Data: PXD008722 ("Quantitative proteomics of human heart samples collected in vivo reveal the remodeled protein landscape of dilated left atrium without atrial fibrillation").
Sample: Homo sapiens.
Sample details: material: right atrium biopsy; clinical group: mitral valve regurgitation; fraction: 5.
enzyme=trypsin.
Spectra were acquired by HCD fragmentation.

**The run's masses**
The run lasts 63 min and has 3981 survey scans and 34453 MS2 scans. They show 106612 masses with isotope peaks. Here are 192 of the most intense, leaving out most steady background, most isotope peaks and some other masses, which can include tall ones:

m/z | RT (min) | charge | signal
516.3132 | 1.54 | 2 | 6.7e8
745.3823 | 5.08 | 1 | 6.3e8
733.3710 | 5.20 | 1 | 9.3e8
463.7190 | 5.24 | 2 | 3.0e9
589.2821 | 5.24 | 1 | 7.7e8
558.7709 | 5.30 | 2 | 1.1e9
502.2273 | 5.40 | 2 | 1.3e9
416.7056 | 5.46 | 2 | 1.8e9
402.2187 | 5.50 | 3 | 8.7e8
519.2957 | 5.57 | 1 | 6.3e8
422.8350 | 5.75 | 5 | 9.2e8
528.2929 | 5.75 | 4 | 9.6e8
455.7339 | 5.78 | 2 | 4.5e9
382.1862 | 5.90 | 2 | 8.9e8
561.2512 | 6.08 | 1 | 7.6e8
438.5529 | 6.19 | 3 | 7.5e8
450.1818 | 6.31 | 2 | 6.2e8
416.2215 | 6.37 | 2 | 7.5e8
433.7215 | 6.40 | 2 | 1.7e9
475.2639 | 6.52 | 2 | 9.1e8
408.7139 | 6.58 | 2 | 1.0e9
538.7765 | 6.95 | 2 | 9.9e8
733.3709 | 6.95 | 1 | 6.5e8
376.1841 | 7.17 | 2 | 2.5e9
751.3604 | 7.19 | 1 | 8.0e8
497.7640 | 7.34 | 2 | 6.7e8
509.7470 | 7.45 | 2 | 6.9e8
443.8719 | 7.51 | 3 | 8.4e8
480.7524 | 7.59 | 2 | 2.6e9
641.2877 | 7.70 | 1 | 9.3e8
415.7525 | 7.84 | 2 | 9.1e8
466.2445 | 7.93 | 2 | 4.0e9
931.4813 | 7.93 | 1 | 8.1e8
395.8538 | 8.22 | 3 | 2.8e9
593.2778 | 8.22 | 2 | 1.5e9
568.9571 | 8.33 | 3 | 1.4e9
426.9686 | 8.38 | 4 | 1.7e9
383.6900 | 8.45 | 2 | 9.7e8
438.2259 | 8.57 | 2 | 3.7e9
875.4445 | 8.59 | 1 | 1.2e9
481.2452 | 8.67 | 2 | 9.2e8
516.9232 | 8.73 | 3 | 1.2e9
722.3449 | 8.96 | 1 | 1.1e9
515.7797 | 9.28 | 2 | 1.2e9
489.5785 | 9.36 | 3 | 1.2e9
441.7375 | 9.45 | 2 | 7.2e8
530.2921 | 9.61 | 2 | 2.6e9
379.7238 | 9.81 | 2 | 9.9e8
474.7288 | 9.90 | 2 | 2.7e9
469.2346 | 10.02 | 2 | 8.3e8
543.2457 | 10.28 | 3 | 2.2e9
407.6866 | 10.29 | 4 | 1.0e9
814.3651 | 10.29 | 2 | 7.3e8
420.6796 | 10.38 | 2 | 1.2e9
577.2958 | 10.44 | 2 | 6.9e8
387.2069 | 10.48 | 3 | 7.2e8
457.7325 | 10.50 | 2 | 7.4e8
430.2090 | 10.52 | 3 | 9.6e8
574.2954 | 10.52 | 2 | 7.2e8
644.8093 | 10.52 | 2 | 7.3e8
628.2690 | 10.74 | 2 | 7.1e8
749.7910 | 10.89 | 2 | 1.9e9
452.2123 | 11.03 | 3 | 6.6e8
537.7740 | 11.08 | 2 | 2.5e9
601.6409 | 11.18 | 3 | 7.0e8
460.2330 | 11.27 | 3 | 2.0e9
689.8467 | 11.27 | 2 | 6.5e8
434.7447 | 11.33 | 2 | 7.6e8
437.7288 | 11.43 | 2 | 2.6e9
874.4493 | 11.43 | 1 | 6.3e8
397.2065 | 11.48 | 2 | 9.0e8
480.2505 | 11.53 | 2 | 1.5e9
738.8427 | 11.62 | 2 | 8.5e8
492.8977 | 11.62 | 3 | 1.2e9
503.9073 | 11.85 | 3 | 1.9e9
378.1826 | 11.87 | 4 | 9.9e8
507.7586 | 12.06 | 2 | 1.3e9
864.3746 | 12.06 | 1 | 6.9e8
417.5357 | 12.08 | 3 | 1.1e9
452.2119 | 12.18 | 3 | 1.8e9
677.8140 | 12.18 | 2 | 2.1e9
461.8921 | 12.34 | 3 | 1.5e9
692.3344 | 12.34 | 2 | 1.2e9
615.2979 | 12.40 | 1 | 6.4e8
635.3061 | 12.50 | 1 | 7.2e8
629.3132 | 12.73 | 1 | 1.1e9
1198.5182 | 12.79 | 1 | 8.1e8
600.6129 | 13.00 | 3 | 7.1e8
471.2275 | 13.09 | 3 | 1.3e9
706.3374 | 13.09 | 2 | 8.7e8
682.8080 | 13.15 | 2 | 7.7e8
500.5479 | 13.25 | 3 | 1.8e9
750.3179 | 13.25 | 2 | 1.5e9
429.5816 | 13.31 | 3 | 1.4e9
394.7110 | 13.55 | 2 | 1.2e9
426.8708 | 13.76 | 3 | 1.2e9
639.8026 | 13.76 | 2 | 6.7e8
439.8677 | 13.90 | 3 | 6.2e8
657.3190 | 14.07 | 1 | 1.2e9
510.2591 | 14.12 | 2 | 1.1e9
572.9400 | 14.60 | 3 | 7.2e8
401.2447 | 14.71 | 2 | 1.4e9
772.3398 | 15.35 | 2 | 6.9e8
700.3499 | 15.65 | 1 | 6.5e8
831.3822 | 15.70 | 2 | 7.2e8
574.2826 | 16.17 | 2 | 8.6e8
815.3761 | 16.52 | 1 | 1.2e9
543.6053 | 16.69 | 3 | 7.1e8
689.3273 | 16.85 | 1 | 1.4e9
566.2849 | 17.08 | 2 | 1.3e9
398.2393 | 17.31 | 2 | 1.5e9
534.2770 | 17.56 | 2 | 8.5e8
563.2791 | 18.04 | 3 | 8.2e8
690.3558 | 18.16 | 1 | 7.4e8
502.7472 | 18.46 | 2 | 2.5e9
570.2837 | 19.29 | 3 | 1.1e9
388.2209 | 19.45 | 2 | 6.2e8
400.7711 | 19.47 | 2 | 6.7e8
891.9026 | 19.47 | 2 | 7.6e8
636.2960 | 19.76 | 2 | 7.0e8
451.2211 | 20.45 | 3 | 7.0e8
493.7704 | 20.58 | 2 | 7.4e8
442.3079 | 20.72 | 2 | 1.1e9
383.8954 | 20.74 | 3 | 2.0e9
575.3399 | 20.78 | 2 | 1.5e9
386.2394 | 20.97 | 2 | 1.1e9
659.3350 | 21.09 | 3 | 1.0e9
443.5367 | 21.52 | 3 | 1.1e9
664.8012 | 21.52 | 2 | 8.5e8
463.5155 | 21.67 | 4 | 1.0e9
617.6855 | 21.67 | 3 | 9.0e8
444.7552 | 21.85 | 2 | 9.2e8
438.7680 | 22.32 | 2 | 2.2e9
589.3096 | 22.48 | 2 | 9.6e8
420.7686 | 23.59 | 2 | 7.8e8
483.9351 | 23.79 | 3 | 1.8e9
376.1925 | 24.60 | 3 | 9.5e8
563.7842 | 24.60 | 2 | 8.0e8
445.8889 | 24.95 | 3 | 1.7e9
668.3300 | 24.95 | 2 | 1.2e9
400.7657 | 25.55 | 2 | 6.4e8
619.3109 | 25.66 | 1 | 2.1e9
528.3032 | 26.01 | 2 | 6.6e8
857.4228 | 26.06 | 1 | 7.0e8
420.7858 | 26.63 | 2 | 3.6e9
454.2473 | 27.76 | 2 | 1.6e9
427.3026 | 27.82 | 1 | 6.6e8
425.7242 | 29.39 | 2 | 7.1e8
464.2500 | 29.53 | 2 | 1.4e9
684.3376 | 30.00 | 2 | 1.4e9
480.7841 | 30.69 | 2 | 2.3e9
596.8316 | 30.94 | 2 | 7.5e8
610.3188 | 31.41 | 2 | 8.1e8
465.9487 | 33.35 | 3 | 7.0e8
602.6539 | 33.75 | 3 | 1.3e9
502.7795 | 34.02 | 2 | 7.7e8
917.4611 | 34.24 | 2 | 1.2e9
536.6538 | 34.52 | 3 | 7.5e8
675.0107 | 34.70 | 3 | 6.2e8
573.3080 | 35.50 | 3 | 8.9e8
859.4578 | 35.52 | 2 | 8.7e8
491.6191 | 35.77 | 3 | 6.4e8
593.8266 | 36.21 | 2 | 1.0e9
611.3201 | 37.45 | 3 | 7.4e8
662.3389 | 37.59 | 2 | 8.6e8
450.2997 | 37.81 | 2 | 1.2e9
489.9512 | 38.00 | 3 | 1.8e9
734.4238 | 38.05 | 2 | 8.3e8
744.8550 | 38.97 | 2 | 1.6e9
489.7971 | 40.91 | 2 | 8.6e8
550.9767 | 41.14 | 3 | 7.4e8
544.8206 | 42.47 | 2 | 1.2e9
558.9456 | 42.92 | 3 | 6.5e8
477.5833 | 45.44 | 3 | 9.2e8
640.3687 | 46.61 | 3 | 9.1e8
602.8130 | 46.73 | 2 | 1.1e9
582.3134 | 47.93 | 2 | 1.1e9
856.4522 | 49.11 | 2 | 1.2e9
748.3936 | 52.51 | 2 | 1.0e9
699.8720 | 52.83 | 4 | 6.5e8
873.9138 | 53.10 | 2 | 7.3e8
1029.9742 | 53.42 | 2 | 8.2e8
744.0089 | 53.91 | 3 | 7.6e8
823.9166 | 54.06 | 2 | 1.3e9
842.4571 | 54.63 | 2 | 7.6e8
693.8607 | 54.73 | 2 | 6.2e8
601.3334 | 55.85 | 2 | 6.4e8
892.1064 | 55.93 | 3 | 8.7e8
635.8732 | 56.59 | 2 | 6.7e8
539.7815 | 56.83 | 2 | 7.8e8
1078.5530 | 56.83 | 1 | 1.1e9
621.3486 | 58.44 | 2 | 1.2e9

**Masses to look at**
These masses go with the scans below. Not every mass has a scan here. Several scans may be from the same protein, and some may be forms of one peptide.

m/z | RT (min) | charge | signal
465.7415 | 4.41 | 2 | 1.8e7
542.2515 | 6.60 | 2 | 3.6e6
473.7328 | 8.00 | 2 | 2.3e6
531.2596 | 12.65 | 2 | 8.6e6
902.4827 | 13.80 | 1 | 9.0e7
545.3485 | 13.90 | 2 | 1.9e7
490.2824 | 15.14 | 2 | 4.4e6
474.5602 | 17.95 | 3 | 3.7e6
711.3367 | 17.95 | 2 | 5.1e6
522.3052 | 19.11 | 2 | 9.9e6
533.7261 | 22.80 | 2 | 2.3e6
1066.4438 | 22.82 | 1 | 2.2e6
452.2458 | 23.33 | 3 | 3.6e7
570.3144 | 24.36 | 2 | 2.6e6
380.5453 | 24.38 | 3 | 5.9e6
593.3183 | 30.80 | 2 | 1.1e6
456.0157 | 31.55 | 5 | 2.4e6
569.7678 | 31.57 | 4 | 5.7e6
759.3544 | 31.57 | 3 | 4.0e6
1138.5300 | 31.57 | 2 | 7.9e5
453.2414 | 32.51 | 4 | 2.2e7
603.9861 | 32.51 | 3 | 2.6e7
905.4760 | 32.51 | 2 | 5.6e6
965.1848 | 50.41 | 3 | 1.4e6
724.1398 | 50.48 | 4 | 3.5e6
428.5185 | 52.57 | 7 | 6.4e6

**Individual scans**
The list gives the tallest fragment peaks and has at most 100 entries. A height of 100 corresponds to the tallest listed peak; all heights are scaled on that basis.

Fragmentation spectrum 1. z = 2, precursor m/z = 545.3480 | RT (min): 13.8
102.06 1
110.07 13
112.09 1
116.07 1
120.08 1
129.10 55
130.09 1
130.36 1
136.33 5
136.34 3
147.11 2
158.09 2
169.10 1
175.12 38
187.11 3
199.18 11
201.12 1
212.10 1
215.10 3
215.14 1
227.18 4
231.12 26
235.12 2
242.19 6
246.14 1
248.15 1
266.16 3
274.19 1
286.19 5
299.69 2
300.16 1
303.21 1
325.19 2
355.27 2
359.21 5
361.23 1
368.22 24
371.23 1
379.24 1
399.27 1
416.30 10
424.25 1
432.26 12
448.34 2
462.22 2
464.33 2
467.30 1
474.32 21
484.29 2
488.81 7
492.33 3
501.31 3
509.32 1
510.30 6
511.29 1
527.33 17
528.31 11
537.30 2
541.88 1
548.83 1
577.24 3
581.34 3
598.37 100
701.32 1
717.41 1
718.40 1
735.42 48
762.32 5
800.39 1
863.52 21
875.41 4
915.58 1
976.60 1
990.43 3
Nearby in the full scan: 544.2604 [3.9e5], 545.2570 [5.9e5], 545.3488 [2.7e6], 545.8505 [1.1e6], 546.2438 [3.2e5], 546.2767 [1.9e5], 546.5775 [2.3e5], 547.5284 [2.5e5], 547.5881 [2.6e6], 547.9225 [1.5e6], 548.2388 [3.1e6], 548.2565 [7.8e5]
Fragment ions: y1 +R = 175.12 | y2 +V = 274.19 | y4 +NI = 501.31 | y5 +P = 598.37 | y5(2+) = 299.69 | y6 +H = 735.42 | y6(2+) = 368.22 | y7 +K = 863.52 | y7(2+) = 432.26 | y8 +L = 976.60 | y8(2+) = 488.81 | b2 +LL = 227.18 | b3 +K = 355.27 | b4 +H = 492.33 | b8 = 915.58 | y1-17 = 158.09 | y4-17 = 484.29 | y5-17 = 581.34 | y6-17 = 718.40 | b4-18 = 474.32 | b5-18(2+) = 286.19 | a2 = 199.18 | a4 = 464.33 | internal PN = 212.10 | internal HP = 235.12 | internal LK = 242.19 | internal KH = 266.16 | internal PNI = 325.19 | internal LKH = 379.24 | internal PNIV = 424.25 | Imm-H = 110.07 | Imm-R-17 = 112.09
Peptide call: LLKHPNIVR
Confidence: 0.99
Source protein: Calcium/calmodulin-dependent protein kinase type II subunit delta (CAMK2D, Q13557) (or a close relative)

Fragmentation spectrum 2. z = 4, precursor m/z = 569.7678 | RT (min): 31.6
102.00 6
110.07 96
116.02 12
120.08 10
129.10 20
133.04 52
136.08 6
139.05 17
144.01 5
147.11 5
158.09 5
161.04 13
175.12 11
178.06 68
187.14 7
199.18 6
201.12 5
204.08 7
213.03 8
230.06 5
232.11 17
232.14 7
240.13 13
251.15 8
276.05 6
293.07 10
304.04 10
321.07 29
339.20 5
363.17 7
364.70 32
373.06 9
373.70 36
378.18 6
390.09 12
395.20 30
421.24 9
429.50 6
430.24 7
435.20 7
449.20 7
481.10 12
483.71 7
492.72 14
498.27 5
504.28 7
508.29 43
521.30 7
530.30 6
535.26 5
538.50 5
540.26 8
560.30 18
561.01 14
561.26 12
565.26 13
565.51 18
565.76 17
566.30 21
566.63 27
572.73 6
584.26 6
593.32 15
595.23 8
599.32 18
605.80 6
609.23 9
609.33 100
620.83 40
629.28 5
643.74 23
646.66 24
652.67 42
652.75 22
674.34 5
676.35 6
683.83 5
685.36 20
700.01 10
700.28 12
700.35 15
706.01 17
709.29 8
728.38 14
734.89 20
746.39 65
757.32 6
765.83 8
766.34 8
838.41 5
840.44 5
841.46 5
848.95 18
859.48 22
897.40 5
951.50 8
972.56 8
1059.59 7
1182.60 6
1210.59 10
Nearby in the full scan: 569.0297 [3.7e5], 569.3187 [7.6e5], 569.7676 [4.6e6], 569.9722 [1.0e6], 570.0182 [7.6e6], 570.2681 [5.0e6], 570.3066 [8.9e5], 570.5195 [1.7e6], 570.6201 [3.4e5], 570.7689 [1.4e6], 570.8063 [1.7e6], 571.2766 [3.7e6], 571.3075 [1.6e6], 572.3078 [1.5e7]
Fragment ions: y1 +R = 175.12 | y2 +G = 232.14 | y3 +Y = 395.20 | y4 +L = 508.29 | y5 +T = 609.33 | y6 +H = 746.39 | y6(2+) = 373.70 | y7 +L = 859.48 | y7(2+) = 430.24 | y8 +L = 972.56 | y9 +S = 1059.59 | y9(2+) = 530.30 | y13(3+) = 504.28 | y15(2+) +AD = 848.95 | y15(3+) = 566.30 | y16(3+) +V = 599.32 | y17(3+) +C[Carbamidomethyl] = 652.67 | y18(3+) +C[Carbamidomethyl] = 706.01 | b2 +C[Carbamidomethyl]C[Carbamidomethyl] = 321.07 | b3 +C[Carbamidomethyl] = 481.10 | b10(2+) = 609.23 | b11(2+) +S = 652.75 | b12(2+) +L = 709.29 | b13(2+) +L = 765.83 | y1-17 = 158.09 | y3-17 = 378.18 | y6-18 = 728.38 | y6-18(2+) = 364.70 | y7-18 = 841.46 | y7-18(2+) = 421.24 | y9-18(2+) = 521.30 | y15-17(2+) = 840.44 | b11-18(2+) = 643.74 | b13-17(2+) = 757.32 | a1 = 133.04 | a2 = 293.07 | precursor-18(4+) = 565.26 | precursor-17(4+) = 565.51 | internal SL = 201.12 | internal LH = 251.15 | Imm-H = 110.07 | Imm-Y = 136.08 | precursor-17(4+)+i = 565.76 | y15(3+)+i = 566.63 | b13(2+)+i = 766.34
Peptide call: C[Carbamidomethyl]C[Carbamidomethyl]C[Carbamidomethyl]VADRTGHSLLHTLYGR
Confidence: 0.99
Source protein: Succinate dehydrogenase [ubiquinone] flavoprotein subunit, mitochondrial (SDHA, P31040)

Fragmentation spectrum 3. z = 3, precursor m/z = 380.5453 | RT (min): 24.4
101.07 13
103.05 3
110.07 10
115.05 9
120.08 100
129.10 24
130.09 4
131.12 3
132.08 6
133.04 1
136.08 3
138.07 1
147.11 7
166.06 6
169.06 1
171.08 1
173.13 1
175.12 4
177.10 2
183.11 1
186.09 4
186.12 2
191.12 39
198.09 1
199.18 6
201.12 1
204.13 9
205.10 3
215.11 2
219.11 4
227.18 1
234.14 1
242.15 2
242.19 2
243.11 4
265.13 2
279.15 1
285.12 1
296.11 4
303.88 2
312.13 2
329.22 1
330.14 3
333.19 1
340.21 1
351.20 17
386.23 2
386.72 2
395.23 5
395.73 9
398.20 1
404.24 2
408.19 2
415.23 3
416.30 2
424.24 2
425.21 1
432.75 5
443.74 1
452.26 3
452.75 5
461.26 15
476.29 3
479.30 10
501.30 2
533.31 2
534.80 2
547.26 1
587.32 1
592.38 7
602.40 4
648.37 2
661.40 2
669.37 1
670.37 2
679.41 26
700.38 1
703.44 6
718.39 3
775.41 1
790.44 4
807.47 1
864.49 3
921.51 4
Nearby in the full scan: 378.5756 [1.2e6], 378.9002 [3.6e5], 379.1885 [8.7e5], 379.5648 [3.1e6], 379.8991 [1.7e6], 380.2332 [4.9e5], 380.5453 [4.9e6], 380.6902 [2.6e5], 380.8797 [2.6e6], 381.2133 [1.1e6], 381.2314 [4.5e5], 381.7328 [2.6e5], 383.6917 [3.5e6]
Fragment ions: y1 +K = 147.11 | y2 +G = 204.13 | y3 +F = 351.20 | y4 +K = 479.30 | y5 +L = 592.38 | y6 +S = 679.41 | y6(2+) = 340.21 | y7 +Q = 807.47 | y7(2+) = 404.24 | y8 +G = 864.49 | y8(2+) = 432.75 | y9 +G = 921.51 | y9(2+) = 461.26 | y10(2+) +F = 534.80 | b2 +AF = 219.11 | y1-18 = 129.10 | y1-17 = 130.09 | y2-18 = 186.12 | y3-18 = 333.19 | y6-18 = 661.40 | y7-17 = 790.44 | y7-18(2+) = 395.23 | y7-17(2+) = 395.73 | y8-17(2+) = 424.24 | y9-18(2+) = 452.26 | y9-17(2+) = 452.75 | a2 = 191.12 | internal GG = 115.05 | internal SL-28 = 173.13 | internal FG-28 = 177.10 | internal SL-18 = 183.11 | internal GQ = 186.09 | internal SL = 201.12 | internal FG = 205.10 | internal LK = 242.19 | internal GGQ = 243.11 | internal SLK = 329.22 | internal GGQS = 330.14 | internal SLKF = 476.29 | Imm-Q = 101.07 | Imm-F = 120.08
Peptide call: AFGGQSLKFGK
Confidence: 0.99
Source protein: Succinate dehydrogenase [ubiquinone] flavoprotein subunit, mitochondrial (SDHA, P31040)

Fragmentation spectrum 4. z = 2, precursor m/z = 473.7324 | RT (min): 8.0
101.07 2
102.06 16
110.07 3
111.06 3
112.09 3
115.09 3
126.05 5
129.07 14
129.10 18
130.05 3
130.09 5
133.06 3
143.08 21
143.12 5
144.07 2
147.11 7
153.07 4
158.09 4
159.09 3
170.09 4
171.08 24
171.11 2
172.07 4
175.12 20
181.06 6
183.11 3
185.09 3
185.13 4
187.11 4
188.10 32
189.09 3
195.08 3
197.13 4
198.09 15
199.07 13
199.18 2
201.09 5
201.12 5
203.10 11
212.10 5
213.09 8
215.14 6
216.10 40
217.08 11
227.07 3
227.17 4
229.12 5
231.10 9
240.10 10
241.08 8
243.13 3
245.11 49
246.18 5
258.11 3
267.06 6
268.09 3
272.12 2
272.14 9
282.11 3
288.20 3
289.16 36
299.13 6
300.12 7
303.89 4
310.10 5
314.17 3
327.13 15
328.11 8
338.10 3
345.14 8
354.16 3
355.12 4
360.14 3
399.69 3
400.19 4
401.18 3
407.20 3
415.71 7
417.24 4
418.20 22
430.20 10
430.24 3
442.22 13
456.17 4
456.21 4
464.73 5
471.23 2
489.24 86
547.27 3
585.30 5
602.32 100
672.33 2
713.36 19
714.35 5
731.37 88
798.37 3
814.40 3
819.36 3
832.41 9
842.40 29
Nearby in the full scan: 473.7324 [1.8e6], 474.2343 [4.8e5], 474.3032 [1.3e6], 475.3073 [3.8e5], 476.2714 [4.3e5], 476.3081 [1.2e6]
Fragment ions: y1 +R = 175.12 | y2 +N = 289.16 | y3 +E = 418.20 | y4 +A = 489.24 | y5 +L = 602.32 | y6 +E = 731.37 | y7 +T = 832.41 | b2 +NT = 216.10 | b3 +E = 345.14 | y1-17 = 158.09 | y2-17 = 272.14 | y3-18 = 400.19 | y3-17 = 401.18 | y4-18 = 471.23 | y5-17 = 585.30 | y6-18 = 713.36 | y6-17 = 714.35 | y7-18 = 814.40 | b2-18 = 198.09 | b2-17 = 199.07 | b3-18 = 327.13 | b3-17 = 328.11 | a2 = 188.10 | precursor-18(2+) = 464.73 | internal LA = 185.13 | internal AE = 201.09 | internal TE-28 = 203.10 | internal TE-18 = 213.09 | internal EL-28 = 215.14 | internal TE = 231.10 | internal EL = 243.13 | internal ELA = 314.17 | Imm-E = 102.06 | Imm-R-17 = 112.09
Peptide call: NTELAENR
Confidence: 0.99
Source protein: Protein TANC1 (TANC1, Q9C0D5)

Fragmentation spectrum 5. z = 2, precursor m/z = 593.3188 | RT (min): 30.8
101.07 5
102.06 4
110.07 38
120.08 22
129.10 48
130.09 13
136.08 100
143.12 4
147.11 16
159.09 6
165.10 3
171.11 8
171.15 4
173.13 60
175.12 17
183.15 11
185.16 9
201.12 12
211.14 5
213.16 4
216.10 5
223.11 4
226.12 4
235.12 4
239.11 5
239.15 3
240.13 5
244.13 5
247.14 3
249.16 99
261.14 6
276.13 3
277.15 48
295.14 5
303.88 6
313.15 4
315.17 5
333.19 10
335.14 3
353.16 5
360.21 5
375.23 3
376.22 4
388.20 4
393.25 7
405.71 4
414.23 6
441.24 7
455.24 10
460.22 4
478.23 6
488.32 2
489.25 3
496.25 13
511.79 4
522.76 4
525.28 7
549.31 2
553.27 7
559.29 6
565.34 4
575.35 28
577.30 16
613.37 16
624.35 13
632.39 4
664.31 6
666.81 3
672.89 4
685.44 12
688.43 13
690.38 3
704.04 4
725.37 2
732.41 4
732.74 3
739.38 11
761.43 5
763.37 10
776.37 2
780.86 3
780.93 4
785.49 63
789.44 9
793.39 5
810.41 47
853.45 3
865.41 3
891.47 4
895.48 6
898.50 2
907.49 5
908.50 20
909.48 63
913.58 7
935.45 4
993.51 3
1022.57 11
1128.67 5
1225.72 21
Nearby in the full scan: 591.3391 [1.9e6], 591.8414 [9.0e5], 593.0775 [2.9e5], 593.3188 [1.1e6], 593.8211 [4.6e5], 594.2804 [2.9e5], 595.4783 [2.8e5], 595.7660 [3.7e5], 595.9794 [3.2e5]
Fragment ions: y1 +K = 147.11 | y2 +W = 333.19 | y3 +Y = 496.25 | y4 +K = 624.35 | y5 +D = 739.38 | y6 +A = 810.41 | y6(2+) = 405.71 | y7 +V = 909.48 | y7(2+) = 455.24 | y8 +L = 1022.57 | y8(2+) = 511.79 | b2 +YL = 277.15 | b3 +V = 376.22 | b6 +ADK = 690.38 | b7 +Y = 853.45 | y1-18 = 129.10 | y1-17 = 130.09 | y6-17 = 793.39 | y7-18 = 891.47 | a2 = 249.16 | internal VA-28 = 143.12 | internal VA = 171.11 | internal LV-28 = 185.16 | internal LV = 213.16 | internal DK = 244.13 | internal ADK = 315.17 | internal VADK = 414.23 | internal ADKY = 478.23 | Imm-Y = 136.08 | Imm-W = 159.09
Peptide call: YLVADKYWK
Confidence: 0.99
Source protein: Lysosomal Pro-X carboxypeptidase (PRCP, P42785)

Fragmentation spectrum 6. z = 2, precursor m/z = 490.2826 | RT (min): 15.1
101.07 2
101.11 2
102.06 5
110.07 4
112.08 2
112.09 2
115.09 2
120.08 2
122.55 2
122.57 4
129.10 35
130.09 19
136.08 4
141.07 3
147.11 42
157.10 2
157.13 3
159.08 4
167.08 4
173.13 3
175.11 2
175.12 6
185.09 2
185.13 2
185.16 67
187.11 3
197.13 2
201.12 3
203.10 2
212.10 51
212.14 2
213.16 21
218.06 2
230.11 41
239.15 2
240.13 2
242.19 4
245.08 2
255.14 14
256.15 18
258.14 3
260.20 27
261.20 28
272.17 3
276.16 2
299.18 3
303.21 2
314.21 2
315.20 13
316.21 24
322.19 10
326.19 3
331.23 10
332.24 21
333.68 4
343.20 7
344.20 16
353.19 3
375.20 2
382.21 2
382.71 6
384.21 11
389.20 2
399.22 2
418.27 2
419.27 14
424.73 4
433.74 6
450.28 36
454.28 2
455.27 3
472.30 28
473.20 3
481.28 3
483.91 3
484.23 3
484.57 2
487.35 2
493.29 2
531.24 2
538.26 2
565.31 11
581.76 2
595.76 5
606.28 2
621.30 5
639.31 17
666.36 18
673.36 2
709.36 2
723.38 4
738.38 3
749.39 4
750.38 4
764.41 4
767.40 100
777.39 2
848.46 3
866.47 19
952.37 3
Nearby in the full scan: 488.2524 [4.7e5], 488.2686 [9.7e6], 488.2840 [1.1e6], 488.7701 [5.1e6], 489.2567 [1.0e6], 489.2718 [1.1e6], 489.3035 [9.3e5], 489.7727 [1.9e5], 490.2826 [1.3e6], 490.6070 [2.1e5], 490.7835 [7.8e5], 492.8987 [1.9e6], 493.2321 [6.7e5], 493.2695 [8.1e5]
Fragment ions: y1 +K = 147.11 | y2 +R = 303.21 | y3 +F = 450.28 | y4 +D = 565.31 | y5 +T = 666.36 | y5(2+) = 333.68 | y6 +T = 767.40 | y6(2+) = 384.21 | y7 +V = 866.47 | y7(2+) = 433.74 | b2 +IV = 213.16 | b3 +T = 314.21 | y1-18 = 129.10 | y1-17 = 130.09 | y6-18 = 749.39 | y6-17 = 750.38 | y6-18(2+) = 375.20 | y7-18 = 848.46 | y7-18(2+) = 424.73 | a2 = 185.16 | precursor-18(2+) = 481.28 | internal VT-28 = 173.13 | internal TT-28 = 175.11 | internal TT-18 = 185.09 | internal VT = 201.12 | internal TT = 203.10 | Imm-K = 101.11 | Imm-R-17 = 112.09 | Imm-F = 120.08
Peptide call: IVTTDFRK
Confidence: 0.99
Source protein: Lysosomal Pro-X carboxypeptidase (PRCP, P42785)

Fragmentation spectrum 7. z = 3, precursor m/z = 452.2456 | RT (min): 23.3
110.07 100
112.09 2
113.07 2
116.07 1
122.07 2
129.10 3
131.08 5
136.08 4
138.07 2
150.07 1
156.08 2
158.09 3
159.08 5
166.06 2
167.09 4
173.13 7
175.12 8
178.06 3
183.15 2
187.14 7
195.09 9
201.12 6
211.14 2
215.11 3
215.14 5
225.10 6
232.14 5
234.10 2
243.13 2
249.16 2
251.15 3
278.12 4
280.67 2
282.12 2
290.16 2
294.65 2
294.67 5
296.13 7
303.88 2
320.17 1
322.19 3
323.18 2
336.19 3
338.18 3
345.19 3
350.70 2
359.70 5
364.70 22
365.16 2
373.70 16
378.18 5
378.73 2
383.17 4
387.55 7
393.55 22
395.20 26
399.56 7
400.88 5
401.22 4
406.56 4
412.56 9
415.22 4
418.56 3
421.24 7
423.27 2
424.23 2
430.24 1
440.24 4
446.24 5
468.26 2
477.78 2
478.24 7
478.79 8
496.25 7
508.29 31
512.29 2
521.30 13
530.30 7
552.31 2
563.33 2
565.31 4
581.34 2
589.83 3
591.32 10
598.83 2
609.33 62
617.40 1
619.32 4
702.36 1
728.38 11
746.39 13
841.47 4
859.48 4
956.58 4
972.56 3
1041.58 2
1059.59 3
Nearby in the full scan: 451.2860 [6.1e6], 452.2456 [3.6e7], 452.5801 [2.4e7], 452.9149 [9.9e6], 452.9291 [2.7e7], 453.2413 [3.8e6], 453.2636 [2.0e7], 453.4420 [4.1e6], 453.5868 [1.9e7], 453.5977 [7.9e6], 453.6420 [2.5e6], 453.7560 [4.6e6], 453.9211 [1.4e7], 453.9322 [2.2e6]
Relative to scan 2, the neutral mass is about 921.33 Da lighter. The peaks in common include scan 2's y2, y3, y4, y7, y7(2+), y8, y9 and y9(2+).
Fragment ions: y1 +R = 175.12 | y2 +G = 232.14 | y3 +Y = 395.20 | y4 +L = 508.29 | y7 +LHT = 859.48 | y7(2+) = 430.24 | y8 +L = 972.56 | y9 +S = 1059.59 | y9(2+) = 530.30 | y10(2+) +H = 598.83 | y10(3+) = 399.56 | y11(3+) +G = 418.56 | b2 +TG = 159.08 | b3 +H = 296.13 | b4 +S = 383.17 | b5 +L = 496.25 | b6 +L = 609.33 | b7(2+) +H = 373.70 | b8(2+) +T = 424.23 | y1-17 = 158.09 | y2-17 = 215.11 | y3-17 = 378.18 | y7-18 = 841.47 | y7-18(2+) = 421.24 | y8-18(2+) = 477.78 | y9-18 = 1041.58 | y9-18(2+) = 521.30 | y10-18(2+) = 589.83 | b3-18 = 278.12 | b4-18 = 365.16 | b5-18 = 478.24 | b6-18 = 591.32 | b7-18 = 728.38 | b7-18(2+) = 364.70 | b8-18(2+) = 415.22 | a2 = 131.08 | a5 = 468.26 | a6 = 581.34 | precursor-18(3+) = 446.24 | internal GH-28 = 167.09 | internal SL-28 = 173.13 | internal TL-28 = 187.14 | internal GH = 195.09 | internal SL = 201.12 | internal TL = 215.14 | internal HS = 225.10 | internal LH = 251.15 | internal GHS = 282.12 | internal HSL-18 = 320.17 | internal HSL = 338.18 | Imm-H = 110.07 | Imm-R-17 = 112.09 | Imm-Y = 136.08
Peptide call: TGHSLLHTLYGR
Confidence: 0.99
Source protein: Succinate dehydrogenase [ubiquinone] flavoprotein subunit, mitochondrial (SDHA, P31040)

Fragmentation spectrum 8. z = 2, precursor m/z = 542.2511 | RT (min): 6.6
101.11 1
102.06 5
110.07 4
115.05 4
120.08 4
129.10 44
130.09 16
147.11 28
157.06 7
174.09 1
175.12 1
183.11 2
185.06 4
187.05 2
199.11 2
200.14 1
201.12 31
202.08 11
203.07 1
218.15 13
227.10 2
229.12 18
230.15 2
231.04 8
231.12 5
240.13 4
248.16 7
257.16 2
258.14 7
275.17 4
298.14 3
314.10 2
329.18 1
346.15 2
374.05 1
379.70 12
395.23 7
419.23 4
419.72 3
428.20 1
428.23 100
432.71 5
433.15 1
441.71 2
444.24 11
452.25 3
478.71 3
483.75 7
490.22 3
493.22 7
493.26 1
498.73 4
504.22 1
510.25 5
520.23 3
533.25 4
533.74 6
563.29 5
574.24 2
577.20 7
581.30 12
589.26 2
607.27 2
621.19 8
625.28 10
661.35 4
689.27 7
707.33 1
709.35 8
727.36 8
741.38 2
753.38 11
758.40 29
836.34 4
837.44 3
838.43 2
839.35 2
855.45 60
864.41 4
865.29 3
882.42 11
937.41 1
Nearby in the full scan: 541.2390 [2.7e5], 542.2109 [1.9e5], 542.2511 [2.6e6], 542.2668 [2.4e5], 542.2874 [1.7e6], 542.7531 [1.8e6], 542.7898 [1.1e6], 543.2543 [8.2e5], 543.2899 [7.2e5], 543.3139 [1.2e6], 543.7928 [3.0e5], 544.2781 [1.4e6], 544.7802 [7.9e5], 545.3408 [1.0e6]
Fragment ions: y1 +K = 147.11 | y2 +T = 248.16 | y3 +F = 395.23 | y4 +D = 510.25 | y5 +N[Deamidated] = 625.28 | y6 +K = 753.38 | y7 +E = 882.42 | y7(2+) = 441.71 | y8(2+) +N = 498.73 | b2 +SN = 202.08 | b5 +EKN[Deamidated] = 574.24 | b6 +D = 689.27 | b7 +F = 836.34 | y1-18 = 129.10 | y1-17 = 130.09 | y2-18 = 230.15 | y5-18 = 607.27 | y7-18 = 864.41 | y7-18(2+) = 432.71 | y8-17(2+) = 490.22 | b2-17 = 185.06 | b3-17 = 314.10 | a2 = 174.09 | precursor-17(2+) = 533.74 | Imm-K = 101.11 | Imm-E = 102.06 | Imm-F = 120.08
Peptide call: SNEKN[Deamidated]DFTK
Confidence: 0.99
Source protein: Serine beta-lactamase-like protein LACTB, mitochondrial (LACTB, P83111)

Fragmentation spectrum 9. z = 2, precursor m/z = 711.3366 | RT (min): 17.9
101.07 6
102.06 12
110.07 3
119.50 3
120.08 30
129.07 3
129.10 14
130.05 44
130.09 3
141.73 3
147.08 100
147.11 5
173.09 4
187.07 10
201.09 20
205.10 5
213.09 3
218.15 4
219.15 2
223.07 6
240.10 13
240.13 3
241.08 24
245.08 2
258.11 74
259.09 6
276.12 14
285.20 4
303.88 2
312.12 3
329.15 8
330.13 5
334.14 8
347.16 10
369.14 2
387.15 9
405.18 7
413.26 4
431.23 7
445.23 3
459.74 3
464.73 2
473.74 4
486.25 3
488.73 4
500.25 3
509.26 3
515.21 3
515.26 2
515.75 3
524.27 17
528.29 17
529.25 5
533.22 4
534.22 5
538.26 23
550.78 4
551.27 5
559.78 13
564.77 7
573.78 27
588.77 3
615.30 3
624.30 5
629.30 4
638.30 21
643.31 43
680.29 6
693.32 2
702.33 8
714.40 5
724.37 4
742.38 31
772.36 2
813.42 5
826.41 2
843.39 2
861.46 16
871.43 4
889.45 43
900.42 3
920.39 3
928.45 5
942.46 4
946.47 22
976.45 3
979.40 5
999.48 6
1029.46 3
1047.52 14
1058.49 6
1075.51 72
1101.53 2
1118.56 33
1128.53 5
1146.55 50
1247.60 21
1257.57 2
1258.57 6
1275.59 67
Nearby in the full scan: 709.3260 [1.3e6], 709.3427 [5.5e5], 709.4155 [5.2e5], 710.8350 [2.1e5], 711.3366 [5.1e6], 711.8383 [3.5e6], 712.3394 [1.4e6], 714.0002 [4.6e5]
Fragment ions: y1 +Q = 147.08 | y2 +E = 276.12 | y3 +A = 347.16 | y5 +GE = 533.22 | y6 +F = 680.29 | b2 +RK = 285.20 | b3 +Q = 413.26 | b4 +N[Deamidated] = 528.29 | b5 +D = 643.31 | b6 +V = 742.38 | b7 +F = 889.45 | b7(2+) = 445.23 | b8 +G = 946.47 | b8(2+) = 473.74 | b9 +E = 1075.51 | b9(2+) = 538.26 | b10 +A = 1146.55 | b10(2+) = 573.78 | b11 +E = 1275.59 | b11(2+) = 638.30 | y1-18 = 129.07 | y1-17 = 130.05 | y2-18 = 258.11 | y2-17 = 259.09 | y3-18 = 329.15 | y3-17 = 330.13 | y5-18 = 515.21 | b6-18 = 724.37 | b7-18 = 871.43 | b8-18(2+) = 464.73 | b9-17 = 1058.49 | b9-18(2+) = 529.25 | b10-18 = 1128.53 | b10-18(2+) = 564.77 | b11-18 = 1257.57 | b11-17 = 1258.57 | b11-18(2+) = 629.30 | a7 = 861.46 | a9 = 1047.52 | a10 = 1118.56 | a11 = 1247.60 | precursor-18(2+) = 702.33 | internal EA-28 = 173.09 | internal GE = 187.07 | internal EA = 201.09 | internal FG = 205.10 | internal FGE = 334.14 | internal GEAE = 387.15 | internal FGEA = 405.18 | Imm-Q = 101.07 | Imm-E = 102.06 | Imm-F = 120.08
Peptide call: RKQN[Deamidated]DVFGEAEQ
Confidence: 0.95
Source protein: Rab GDP dissociation inhibitor alpha (GDI1, P31150)

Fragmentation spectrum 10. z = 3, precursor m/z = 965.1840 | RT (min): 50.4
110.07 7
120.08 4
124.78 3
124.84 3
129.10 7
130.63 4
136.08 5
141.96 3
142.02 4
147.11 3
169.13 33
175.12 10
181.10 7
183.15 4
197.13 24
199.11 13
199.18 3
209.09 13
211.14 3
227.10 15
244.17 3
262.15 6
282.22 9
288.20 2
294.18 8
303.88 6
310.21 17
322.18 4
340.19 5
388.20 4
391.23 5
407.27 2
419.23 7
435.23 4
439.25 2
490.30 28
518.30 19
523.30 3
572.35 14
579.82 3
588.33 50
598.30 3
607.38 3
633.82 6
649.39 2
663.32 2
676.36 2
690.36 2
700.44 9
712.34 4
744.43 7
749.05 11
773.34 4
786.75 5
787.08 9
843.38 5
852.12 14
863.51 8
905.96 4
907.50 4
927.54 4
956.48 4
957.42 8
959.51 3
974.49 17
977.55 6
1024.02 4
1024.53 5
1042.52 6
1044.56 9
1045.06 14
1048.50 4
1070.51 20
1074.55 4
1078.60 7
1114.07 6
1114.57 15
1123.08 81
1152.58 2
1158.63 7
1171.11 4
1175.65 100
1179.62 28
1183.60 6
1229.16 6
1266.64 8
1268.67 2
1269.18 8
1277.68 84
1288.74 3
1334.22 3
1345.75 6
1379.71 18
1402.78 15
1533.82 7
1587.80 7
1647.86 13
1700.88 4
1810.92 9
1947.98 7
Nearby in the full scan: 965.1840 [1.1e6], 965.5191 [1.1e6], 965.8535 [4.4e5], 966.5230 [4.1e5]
Fragment ions: y1 +R = 175.12 | y2 +L = 288.20 | y5 +GQV = 572.35 | y6 +K = 700.44 | y7 +Y = 863.51 | y8 +N = 977.55 | y9 +T = 1078.60 | y10 +P = 1175.65 | y10(2+) = 588.33 | y11 +I = 1288.74 | y12 +G = 1345.75 | y13 +G = 1402.78 | y14 +M = 1533.82 | y15 +N = 1647.86 | y16 +Y = 1810.92 | y16(2+) = 905.96 | y17 +H = 1947.98 | y17(2+) = 974.49 | y18(2+) +V = 1024.02 | y19(2+) +T = 1074.55 | y20(2+) +P = 1123.08 | y21(2+) +L = 1179.62 | y22(2+) +V = 1229.16 | y23(2+) +P = 1277.68 | y23(3+) = 852.12 | y24(2+) +I = 1334.22 | b2 +EP = 227.10 | b3 +I = 340.19 | b6 +PVL = 649.39 | y10-17 = 1158.63 | y10-17(2+) = 579.82 | y20-18(2+) = 1114.07 | y20-17(2+) = 1114.57 | y21-17(2+) = 1171.11 | y23-18(2+) = 1268.67 | y23-17(2+) = 1269.18 | b2-18 = 209.09 | b3-18 = 322.18 | b4-18 = 419.23 | b5-18 = 518.30 | b15-18 = 1587.80 | b16-18 = 1700.88 | b21-18(2+) = 1152.58 | a2 = 199.11 | precursor-17(3+) = 959.51 | internal PV-28 = 169.13 | internal PI-28 = 183.15 | internal PV = 197.13 | internal PI = 211.14 | internal IPV = 310.21 | internal PIPV = 407.27 | internal PTVH = 435.23 | internal PTVHY = 598.30 | internal PVLPTV = 607.38 | internal PTVHYN = 712.34 | Imm-H = 110.07 | Imm-Y = 136.08 | y18(2+)+i = 1024.53
Peptide call: EPIPVLPTVHYNMGGIPTNYKGQVLR
Confidence: 0.99
Source protein: Succinate dehydrogenase [ubiquinone] flavoprotein subunit, mitochondrial (SDHA, P31040)

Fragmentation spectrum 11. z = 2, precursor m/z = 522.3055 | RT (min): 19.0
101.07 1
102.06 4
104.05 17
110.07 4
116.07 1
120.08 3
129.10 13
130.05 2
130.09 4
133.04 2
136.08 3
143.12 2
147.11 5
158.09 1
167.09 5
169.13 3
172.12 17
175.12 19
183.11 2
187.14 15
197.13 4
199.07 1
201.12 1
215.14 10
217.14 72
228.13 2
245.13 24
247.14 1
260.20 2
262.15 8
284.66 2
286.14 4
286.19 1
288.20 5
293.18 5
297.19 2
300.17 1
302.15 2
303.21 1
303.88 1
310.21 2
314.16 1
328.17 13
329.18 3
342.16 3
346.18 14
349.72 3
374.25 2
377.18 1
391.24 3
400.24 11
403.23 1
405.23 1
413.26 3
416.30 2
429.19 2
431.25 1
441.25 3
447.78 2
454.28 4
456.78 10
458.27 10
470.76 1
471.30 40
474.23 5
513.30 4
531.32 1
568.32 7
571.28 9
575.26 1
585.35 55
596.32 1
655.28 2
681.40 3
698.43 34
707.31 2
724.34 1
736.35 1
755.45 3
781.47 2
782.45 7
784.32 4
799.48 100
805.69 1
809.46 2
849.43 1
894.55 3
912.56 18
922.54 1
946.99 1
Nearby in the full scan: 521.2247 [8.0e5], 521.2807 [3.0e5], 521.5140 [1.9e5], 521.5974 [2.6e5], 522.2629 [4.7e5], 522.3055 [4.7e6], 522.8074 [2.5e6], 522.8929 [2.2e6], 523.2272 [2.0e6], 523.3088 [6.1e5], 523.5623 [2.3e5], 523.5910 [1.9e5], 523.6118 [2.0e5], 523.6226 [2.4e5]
Fragment ions: y1 +R = 175.12 | y2 +K = 303.21 | y3 +A = 374.25 | y4 +P = 471.30 | y5 +N = 585.35 | y5(2+) = 293.18 | y6 +I = 698.43 | y6(2+) = 349.72 | y7 +T = 799.48 | y7(2+) = 400.24 | y8 +L = 912.56 | y8(2+) = 456.78 | b2 +ML = 245.13 | b3 +T = 346.18 | y1-17 = 158.09 | y2-17 = 286.19 | y4-17 = 454.28 | y5-17 = 568.32 | y5-17(2+) = 284.66 | y6-17 = 681.40 | y7-18 = 781.47 | y7-17 = 782.45 | y7-18(2+) = 391.24 | y8-18 = 894.55 | y8-18(2+) = 447.78 | b3-18 = 328.17 | b4-18 = 441.25 | a2 = 217.14 | precursor-18(2+) = 513.30 | internal LT-28 = 187.14 | internal LT-18 = 197.13 | internal LT = 215.14 | internal IN = 228.13 | internal PAK = 297.19 | internal TIN = 329.18 | Imm-M = 104.05
Peptide call: MLTINPAKR
Confidence: 0.99
Source protein: Calcium/calmodulin-dependent protein kinase type II subunit delta (CAMK2D, Q13557) (or a close relative)
Apparently also in the isolation window: KYWNDC[Carbamidomethyl]EPPDSR, 3+, precursor 522.89. Ions: y2 = 262.15 | y3 = 377.18 | y4 = 474.23 | y5 = 571.28 | b5 = 707.31

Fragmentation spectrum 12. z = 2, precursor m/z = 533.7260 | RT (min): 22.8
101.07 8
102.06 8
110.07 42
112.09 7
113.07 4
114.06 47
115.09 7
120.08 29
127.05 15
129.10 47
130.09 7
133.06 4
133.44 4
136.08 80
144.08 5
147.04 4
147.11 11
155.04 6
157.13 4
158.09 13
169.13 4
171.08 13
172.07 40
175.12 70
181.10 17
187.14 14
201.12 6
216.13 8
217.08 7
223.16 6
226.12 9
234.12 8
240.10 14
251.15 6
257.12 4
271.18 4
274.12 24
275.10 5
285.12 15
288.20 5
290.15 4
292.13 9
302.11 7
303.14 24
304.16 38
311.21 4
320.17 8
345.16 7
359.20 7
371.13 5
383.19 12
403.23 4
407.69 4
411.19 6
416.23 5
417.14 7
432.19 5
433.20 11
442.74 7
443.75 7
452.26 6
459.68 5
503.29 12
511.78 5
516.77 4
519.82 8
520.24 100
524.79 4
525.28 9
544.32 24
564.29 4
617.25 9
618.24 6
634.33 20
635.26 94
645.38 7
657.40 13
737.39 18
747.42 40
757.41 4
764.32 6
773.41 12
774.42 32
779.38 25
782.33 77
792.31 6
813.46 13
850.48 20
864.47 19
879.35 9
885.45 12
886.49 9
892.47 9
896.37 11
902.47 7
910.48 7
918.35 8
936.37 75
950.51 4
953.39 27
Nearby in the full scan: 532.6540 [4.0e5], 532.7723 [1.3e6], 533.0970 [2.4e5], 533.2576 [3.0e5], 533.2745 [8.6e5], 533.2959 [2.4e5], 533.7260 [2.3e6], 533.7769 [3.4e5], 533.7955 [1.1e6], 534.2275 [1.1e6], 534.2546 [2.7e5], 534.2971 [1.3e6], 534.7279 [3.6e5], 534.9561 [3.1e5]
Fragment ions: y1 +R = 175.12 | y2 +E = 304.16 | y3 +E = 433.20 | y4 +S = 520.24 | y5 +D = 635.26 | y6 +F = 782.33 | y7 +N = 896.37 | y8 +G = 953.39 | b1 +[Acetyl]-A = 114.06 | b2 +G = 171.08 | b3 +N = 285.12 | b4 +F = 432.19 | y1-17 = 158.09 | y5-18 = 617.25 | y5-17 = 618.24 | y6-18 = 764.32 | y7-17 = 879.35 | y8-17 = 936.37 | a3 = 257.12 | internal GN-28 = 144.08 | internal GN = 172.07 | internal SE = 217.08 | Imm-E = 102.06 | Imm-R-17 = 112.09 | Imm-F = 120.08
Peptide call: [Acetyl]-AGNFDSEER
Confidence: 0.99
Source protein: Adapter molecule crk (CRK, P46108)

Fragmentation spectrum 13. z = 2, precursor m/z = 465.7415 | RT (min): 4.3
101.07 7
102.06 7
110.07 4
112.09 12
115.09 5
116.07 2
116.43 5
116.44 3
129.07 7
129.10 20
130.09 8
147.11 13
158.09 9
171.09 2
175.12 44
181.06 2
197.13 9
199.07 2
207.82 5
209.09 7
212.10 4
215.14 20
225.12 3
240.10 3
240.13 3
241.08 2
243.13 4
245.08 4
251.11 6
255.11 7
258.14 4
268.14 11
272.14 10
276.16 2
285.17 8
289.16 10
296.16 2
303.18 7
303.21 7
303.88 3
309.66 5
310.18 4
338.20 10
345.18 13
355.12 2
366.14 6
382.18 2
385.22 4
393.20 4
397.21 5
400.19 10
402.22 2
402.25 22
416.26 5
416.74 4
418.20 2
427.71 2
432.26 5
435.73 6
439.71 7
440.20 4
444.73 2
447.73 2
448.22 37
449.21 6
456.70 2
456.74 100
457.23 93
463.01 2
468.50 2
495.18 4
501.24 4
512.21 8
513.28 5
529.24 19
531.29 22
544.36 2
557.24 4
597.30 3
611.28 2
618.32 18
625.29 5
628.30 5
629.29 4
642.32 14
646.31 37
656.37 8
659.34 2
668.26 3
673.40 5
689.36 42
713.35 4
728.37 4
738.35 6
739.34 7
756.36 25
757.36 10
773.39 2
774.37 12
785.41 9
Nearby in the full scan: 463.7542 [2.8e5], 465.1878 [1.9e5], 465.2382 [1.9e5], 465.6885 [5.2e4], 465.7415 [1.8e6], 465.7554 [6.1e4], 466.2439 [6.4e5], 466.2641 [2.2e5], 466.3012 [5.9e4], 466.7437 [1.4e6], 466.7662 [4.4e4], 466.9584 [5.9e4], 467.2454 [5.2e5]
Fragment ions: y1 +R = 175.12 | y2 +N = 289.16 | y3 +L = 402.25 | y4 +E = 531.29 | y5 +D = 646.31 | b2 +QR = 285.17 | b3 +D = 400.19 | b4 +E = 529.24 | b5 +L = 642.32 | b6 +N = 756.36 | y1-17 = 158.09 | y2-17 = 272.14 | y3-17 = 385.22 | y4-18 = 513.28 | y5-18 = 628.30 | y5-17 = 629.29 | y6-17(2+) = 393.20 | b2-17 = 268.14 | b3-18 = 382.18 | b4-17 = 512.21 | b5-17 = 625.29 | b6-18 = 738.35 | b6-17 = 739.34 | a1 = 101.07 | a4 = 501.24 | a6 = 728.37 | precursor-18(2+) = 456.74 | precursor-17(2+) = 457.23 | internal EL-28 = 215.14 | internal EL-18 = 225.12 | internal EL = 243.13 | internal DE = 245.08 | Imm-E = 102.06 | Imm-R-17 = 112.09
Peptide call: QRDELNR
Confidence: 0.65
Also possible: something else 0.35

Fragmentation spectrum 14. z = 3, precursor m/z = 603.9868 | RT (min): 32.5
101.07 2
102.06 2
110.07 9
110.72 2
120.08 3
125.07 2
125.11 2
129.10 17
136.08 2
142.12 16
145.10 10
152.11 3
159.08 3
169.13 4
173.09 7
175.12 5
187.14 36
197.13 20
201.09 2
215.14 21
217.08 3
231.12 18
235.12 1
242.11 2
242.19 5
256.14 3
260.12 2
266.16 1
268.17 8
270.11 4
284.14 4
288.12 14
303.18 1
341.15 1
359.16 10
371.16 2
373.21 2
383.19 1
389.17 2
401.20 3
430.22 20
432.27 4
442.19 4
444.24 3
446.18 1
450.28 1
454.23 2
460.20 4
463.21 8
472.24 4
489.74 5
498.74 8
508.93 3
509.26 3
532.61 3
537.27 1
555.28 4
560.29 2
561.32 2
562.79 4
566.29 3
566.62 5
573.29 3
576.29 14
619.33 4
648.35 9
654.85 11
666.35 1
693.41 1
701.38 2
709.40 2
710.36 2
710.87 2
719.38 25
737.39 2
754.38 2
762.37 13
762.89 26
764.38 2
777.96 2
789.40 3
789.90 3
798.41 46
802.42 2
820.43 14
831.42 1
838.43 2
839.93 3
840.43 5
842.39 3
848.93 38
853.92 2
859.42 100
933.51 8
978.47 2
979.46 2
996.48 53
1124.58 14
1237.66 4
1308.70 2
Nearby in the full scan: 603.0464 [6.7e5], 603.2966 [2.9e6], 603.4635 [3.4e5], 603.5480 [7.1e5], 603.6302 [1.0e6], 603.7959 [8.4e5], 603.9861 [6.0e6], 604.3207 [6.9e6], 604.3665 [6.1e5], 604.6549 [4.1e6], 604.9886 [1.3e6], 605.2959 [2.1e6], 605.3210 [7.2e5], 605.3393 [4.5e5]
Fragment ions: y1 +R = 175.12 | y2 +Q = 303.18 | y3 +C[Carbamidomethyl] = 463.21 | y4 +I = 576.29 | y5 +W = 762.37 | y6 +P = 859.42 | y6(2+) = 430.22 | y7 +H = 996.48 | y7(2+) = 498.74 | y8 +K = 1124.58 | y8(2+) = 562.79 | y9 +L = 1237.66 | y9(2+) = 619.33 | y10 +A = 1308.70 | y10(2+) = 654.85 | y11(2+) +E = 719.38 | y12(2+) +S = 762.89 | y12(3+) = 508.93 | y13(2+) +A = 798.41 | y13(3+) = 532.61 | y14(2+) +T = 848.93 | y14(3+) = 566.29 | b2 +IT = 215.14 | b4 +AS = 373.21 | b6 +EA = 573.29 | b13(2+) = 754.38 | y3-17 = 446.18 | y6-17 = 842.39 | y7-17 = 979.46 | y11-17(2+) = 710.87 | y13-18(2+) = 789.40 | y13-17(2+) = 789.90 | y14-18(2+) = 839.93 | b2-18 = 197.13 | b3-18 = 268.17 | b6-18 = 555.28 | b9-18 = 933.51 | a2 = 187.14 | internal TA-28 = 145.10 | internal AS = 159.08 | internal TA = 173.09 | internal EA = 201.09 | internal SE = 217.08 | internal HP = 235.12 | internal TAS-18 = 242.11 | internal LK = 242.19 | internal PW-28 = 256.14 | internal TAS = 260.12 | internal KH = 266.16 | internal ASE-18 = 270.11 | internal PW = 284.14 | internal ASE = 288.12 | internal ASEA = 359.16 | internal TASE = 389.17 | internal SEAL = 401.20 | internal ALKH = 450.28 | internal WIC[Carbamidomethyl] = 460.20 | Imm-Q = 101.07 | Imm-E = 102.06 | Imm-H = 110.07 | y12(3+)+i = 509.26 | y14(3+)+i = 566.62 | y14-18(2+)+i = 840.43
Peptide call: ITASEALKHPWIC[Carbamidomethyl]QR
Confidence: 0.99
Source protein: Calcium/calmodulin-dependent protein kinase type II subunit delta (CAMK2D, Q13557)

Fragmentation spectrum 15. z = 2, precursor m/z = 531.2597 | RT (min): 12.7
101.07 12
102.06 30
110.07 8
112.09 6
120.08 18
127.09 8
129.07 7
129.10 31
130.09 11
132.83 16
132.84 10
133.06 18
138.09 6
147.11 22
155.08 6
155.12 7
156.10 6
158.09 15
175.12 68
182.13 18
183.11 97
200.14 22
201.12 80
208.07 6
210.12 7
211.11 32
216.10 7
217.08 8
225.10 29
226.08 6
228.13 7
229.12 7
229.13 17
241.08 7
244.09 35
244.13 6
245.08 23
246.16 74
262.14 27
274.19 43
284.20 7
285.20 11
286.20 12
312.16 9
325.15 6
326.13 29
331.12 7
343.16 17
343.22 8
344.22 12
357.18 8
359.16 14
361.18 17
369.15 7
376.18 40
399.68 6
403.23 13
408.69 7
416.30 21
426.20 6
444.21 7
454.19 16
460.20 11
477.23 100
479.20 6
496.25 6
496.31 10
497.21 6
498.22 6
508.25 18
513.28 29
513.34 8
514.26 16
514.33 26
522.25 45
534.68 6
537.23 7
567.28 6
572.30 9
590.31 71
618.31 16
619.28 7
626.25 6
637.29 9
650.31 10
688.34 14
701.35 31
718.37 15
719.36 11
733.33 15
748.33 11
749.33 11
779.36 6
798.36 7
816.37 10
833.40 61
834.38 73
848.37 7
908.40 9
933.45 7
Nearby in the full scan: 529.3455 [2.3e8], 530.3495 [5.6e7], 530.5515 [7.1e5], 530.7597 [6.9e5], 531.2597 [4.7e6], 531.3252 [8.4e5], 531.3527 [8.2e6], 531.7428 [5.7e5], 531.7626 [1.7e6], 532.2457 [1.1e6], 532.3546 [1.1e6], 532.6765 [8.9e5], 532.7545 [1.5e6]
Fragment ions: y1 +K = 147.11 | y2 +D = 262.14 | y3 +N = 376.18 | y4 +T = 477.23 | y5 +L = 590.31 | y6 +Q[Deamidated] = 719.36 | y7 +D = 834.38 | y8 +V = 933.45 | b2 +QV = 228.13 | b3 +D = 343.16 | y1-18 = 129.10 | y1-17 = 130.09 | y2-18 = 244.13 | y3-17 = 359.16 | y4-17 = 460.20 | y5-18 = 572.30 | y6-18 = 701.35 | y7-18 = 816.37 | y7-18(2+) = 408.69 | b2-18 = 210.12 | b2-17 = 211.11 | b3-18 = 325.15 | b3-17 = 326.13 | b4-18 = 454.19 | b5-18 = 567.28 | a1 = 101.07 | a2 = 200.14 | precursor-18(2+) = 522.25 | internal TND = 331.12 | internal LTND = 444.21
Peptide call: QVDQ[Deamidated]LTNDK
Confidence: 0.98
Source protein: Vimentin (VIM, P08670)

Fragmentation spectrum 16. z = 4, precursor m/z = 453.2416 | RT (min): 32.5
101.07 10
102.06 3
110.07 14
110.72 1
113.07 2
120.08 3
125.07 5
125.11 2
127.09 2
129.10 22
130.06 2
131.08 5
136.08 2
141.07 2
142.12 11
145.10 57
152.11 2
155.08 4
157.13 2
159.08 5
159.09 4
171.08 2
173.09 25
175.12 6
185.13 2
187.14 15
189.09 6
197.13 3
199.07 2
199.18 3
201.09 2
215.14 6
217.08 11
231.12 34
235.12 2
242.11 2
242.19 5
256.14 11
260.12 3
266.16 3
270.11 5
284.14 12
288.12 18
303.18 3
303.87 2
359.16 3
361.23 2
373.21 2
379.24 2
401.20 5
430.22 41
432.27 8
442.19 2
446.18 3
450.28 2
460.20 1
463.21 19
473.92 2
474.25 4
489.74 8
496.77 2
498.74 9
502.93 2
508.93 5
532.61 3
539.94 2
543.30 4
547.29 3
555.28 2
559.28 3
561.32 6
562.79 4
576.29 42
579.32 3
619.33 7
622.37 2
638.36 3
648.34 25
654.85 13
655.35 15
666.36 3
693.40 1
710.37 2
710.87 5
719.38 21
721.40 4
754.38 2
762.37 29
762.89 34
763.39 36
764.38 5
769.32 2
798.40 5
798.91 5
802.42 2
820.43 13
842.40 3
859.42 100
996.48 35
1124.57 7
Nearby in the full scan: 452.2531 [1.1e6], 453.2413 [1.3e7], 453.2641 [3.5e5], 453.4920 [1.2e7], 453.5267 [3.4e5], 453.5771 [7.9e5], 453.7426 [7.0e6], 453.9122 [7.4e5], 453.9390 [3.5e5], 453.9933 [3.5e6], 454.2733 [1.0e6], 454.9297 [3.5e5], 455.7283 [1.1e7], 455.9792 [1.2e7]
Same neutral mass as scan 14, in a different charge state and at about the same time. The peaks in common include that scan's y8(2+), y9(2+), y10(2+), y11(2+), y12(2+), y12(3+), y13(2+) and y13(3+).
Fragment ions: y1 +R = 175.12 | y2 +Q = 303.18 | y3 +C[Carbamidomethyl] = 463.21 | y4 +I = 576.29 | y5 +W = 762.37 | y6 +P = 859.42 | y6(2+) = 430.22 | y7 +H = 996.48 | y7(2+) = 498.74 | y8 +K = 1124.57 | y8(2+) = 562.79 | y9(2+) +L = 619.33 | y10(2+) +A = 654.85 | y11(2+) +E = 719.38 | y12(2+) +S = 762.89 | y12(3+) = 508.93 | y13(2+) +A = 798.40 | y13(3+) = 532.61 | b2 +IT = 215.14 | b4 +AS = 373.21 | b13(2+) = 754.38 | y3-17 = 446.18 | y6-17 = 842.40 | y11-18(2+) = 710.37 | b2-18 = 197.13 | b6-18 = 555.28 | a2 = 187.14 | internal AS-28 = 131.08 | internal AS-18 = 141.07 | internal TA-28 = 145.10 | internal TA-18 = 155.08 | internal AL-28 = 157.13 | internal AS = 159.08 | internal TA = 173.09 | internal AL = 185.13 | internal SE-28 = 189.09 | internal SE-18 = 199.07 | internal EA = 201.09 | internal SE = 217.08 | internal HP = 235.12 | internal TAS-18 = 242.11 | internal LK = 242.19 | internal PW-28 = 256.14 | internal TAS = 260.12 | internal KH = 266.16 | internal ASE-18 = 270.11 | internal PW = 284.14 | internal ASE = 288.12 | internal ASEA = 359.16 | internal LKH = 379.24 | internal SEAL = 401.20 | internal ALKH = 450.28 | internal WIC[Carbamidomethyl] = 460.20 | Imm-Q = 101.07 | Imm-E = 102.06 | Imm-H = 110.07 | Imm-W = 159.09 | y10(2+)+i = 655.35 | y12(2+)+i = 763.39 | y13(2+)+i = 798.91
Peptide call: ITASEALKHPWIC[Carbamidomethyl]QR
Confidence: 0.99
Source protein: Calcium/calmodulin-dependent protein kinase type II subunit delta (CAMK2D, Q13557)

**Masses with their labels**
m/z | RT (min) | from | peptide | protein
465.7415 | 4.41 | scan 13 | QRDELNR (uncertain) | -
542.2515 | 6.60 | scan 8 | SNEKN[Deamidated]DFTK | LACTB
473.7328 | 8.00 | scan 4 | NTELAENR | TANC1
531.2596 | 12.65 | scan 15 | QVDQ[Deamidated]LTNDK | VIM
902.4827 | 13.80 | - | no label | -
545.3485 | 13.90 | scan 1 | LLKHPNIVR | CAMK2D (or a close relative)
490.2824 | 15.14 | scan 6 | IVTTDFRK | PRCP
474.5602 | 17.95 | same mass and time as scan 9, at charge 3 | RKQN[Deamidated]DVFGEAEQ | GDI1
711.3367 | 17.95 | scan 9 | RKQN[Deamidated]DVFGEAEQ | GDI1
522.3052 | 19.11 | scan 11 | MLTINPAKR | CAMK2D (or a close relative)
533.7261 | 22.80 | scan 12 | [Acetyl]-AGNFDSEER | CRK
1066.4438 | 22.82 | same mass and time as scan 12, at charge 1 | [Acetyl]-AGNFDSEER | CRK
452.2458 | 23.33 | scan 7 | TGHSLLHTLYGR | SDHA
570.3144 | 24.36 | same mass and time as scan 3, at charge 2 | AFGGQSLKFGK | SDHA
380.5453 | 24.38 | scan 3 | AFGGQSLKFGK | SDHA
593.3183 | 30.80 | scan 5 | YLVADKYWK | PRCP
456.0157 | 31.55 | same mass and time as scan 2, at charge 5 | C[Carbamidomethyl]C[Carbamidomethyl]C[Carbamidomethyl]VADRTGHSLLHTLYGR | SDHA
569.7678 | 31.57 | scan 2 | C[Carbamidomethyl]C[Carbamidomethyl]C[Carbamidomethyl]VADRTGHSLLHTLYGR | SDHA
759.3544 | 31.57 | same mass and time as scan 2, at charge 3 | C[Carbamidomethyl]C[Carbamidomethyl]C[Carbamidomethyl]VADRTGHSLLHTLYGR | SDHA
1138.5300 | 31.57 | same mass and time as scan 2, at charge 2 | C[Carbamidomethyl]C[Carbamidomethyl]C[Carbamidomethyl]VADRTGHSLLHTLYGR | SDHA
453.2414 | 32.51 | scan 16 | ITASEALKHPWIC[Carbamidomethyl]QR | CAMK2D
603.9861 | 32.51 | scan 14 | ITASEALKHPWIC[Carbamidomethyl]QR | CAMK2D
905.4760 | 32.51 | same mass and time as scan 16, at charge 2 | ITASEALKHPWIC[Carbamidomethyl]QR | CAMK2D
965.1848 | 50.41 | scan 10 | EPIPVLPTVHYNMGGIPTNYKGQVLR | SDHA
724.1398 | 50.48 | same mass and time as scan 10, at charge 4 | EPIPVLPTVHYNMGGIPTNYKGQVLR | SDHA
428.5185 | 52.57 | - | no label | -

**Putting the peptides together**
- Scans 1, 11, 14 and 16: 3 peptides of Calcium/calmodulin-dependent protein kinase type II subunit delta (CAMK2D, Q13557). These scans cover residues 67-75 and 252-275 of its 499 residues. 2 of the peptides could also come from a close relative.
- Scans 2, 3, 7 and 10: 4 peptides of Succinate dehydrogenase [ubiquinone] flavoprotein subunit, mitochondrial (SDHA, P31040). These scans cover residues 172-182, 189-207 and 398-423 of its 664 residues.
- Scans 5 and 6: 2 peptides of Lysosomal Pro-X carboxypeptidase (PRCP, P42785). These scans cover residues 72-80 and 221-228 of its 496 residues.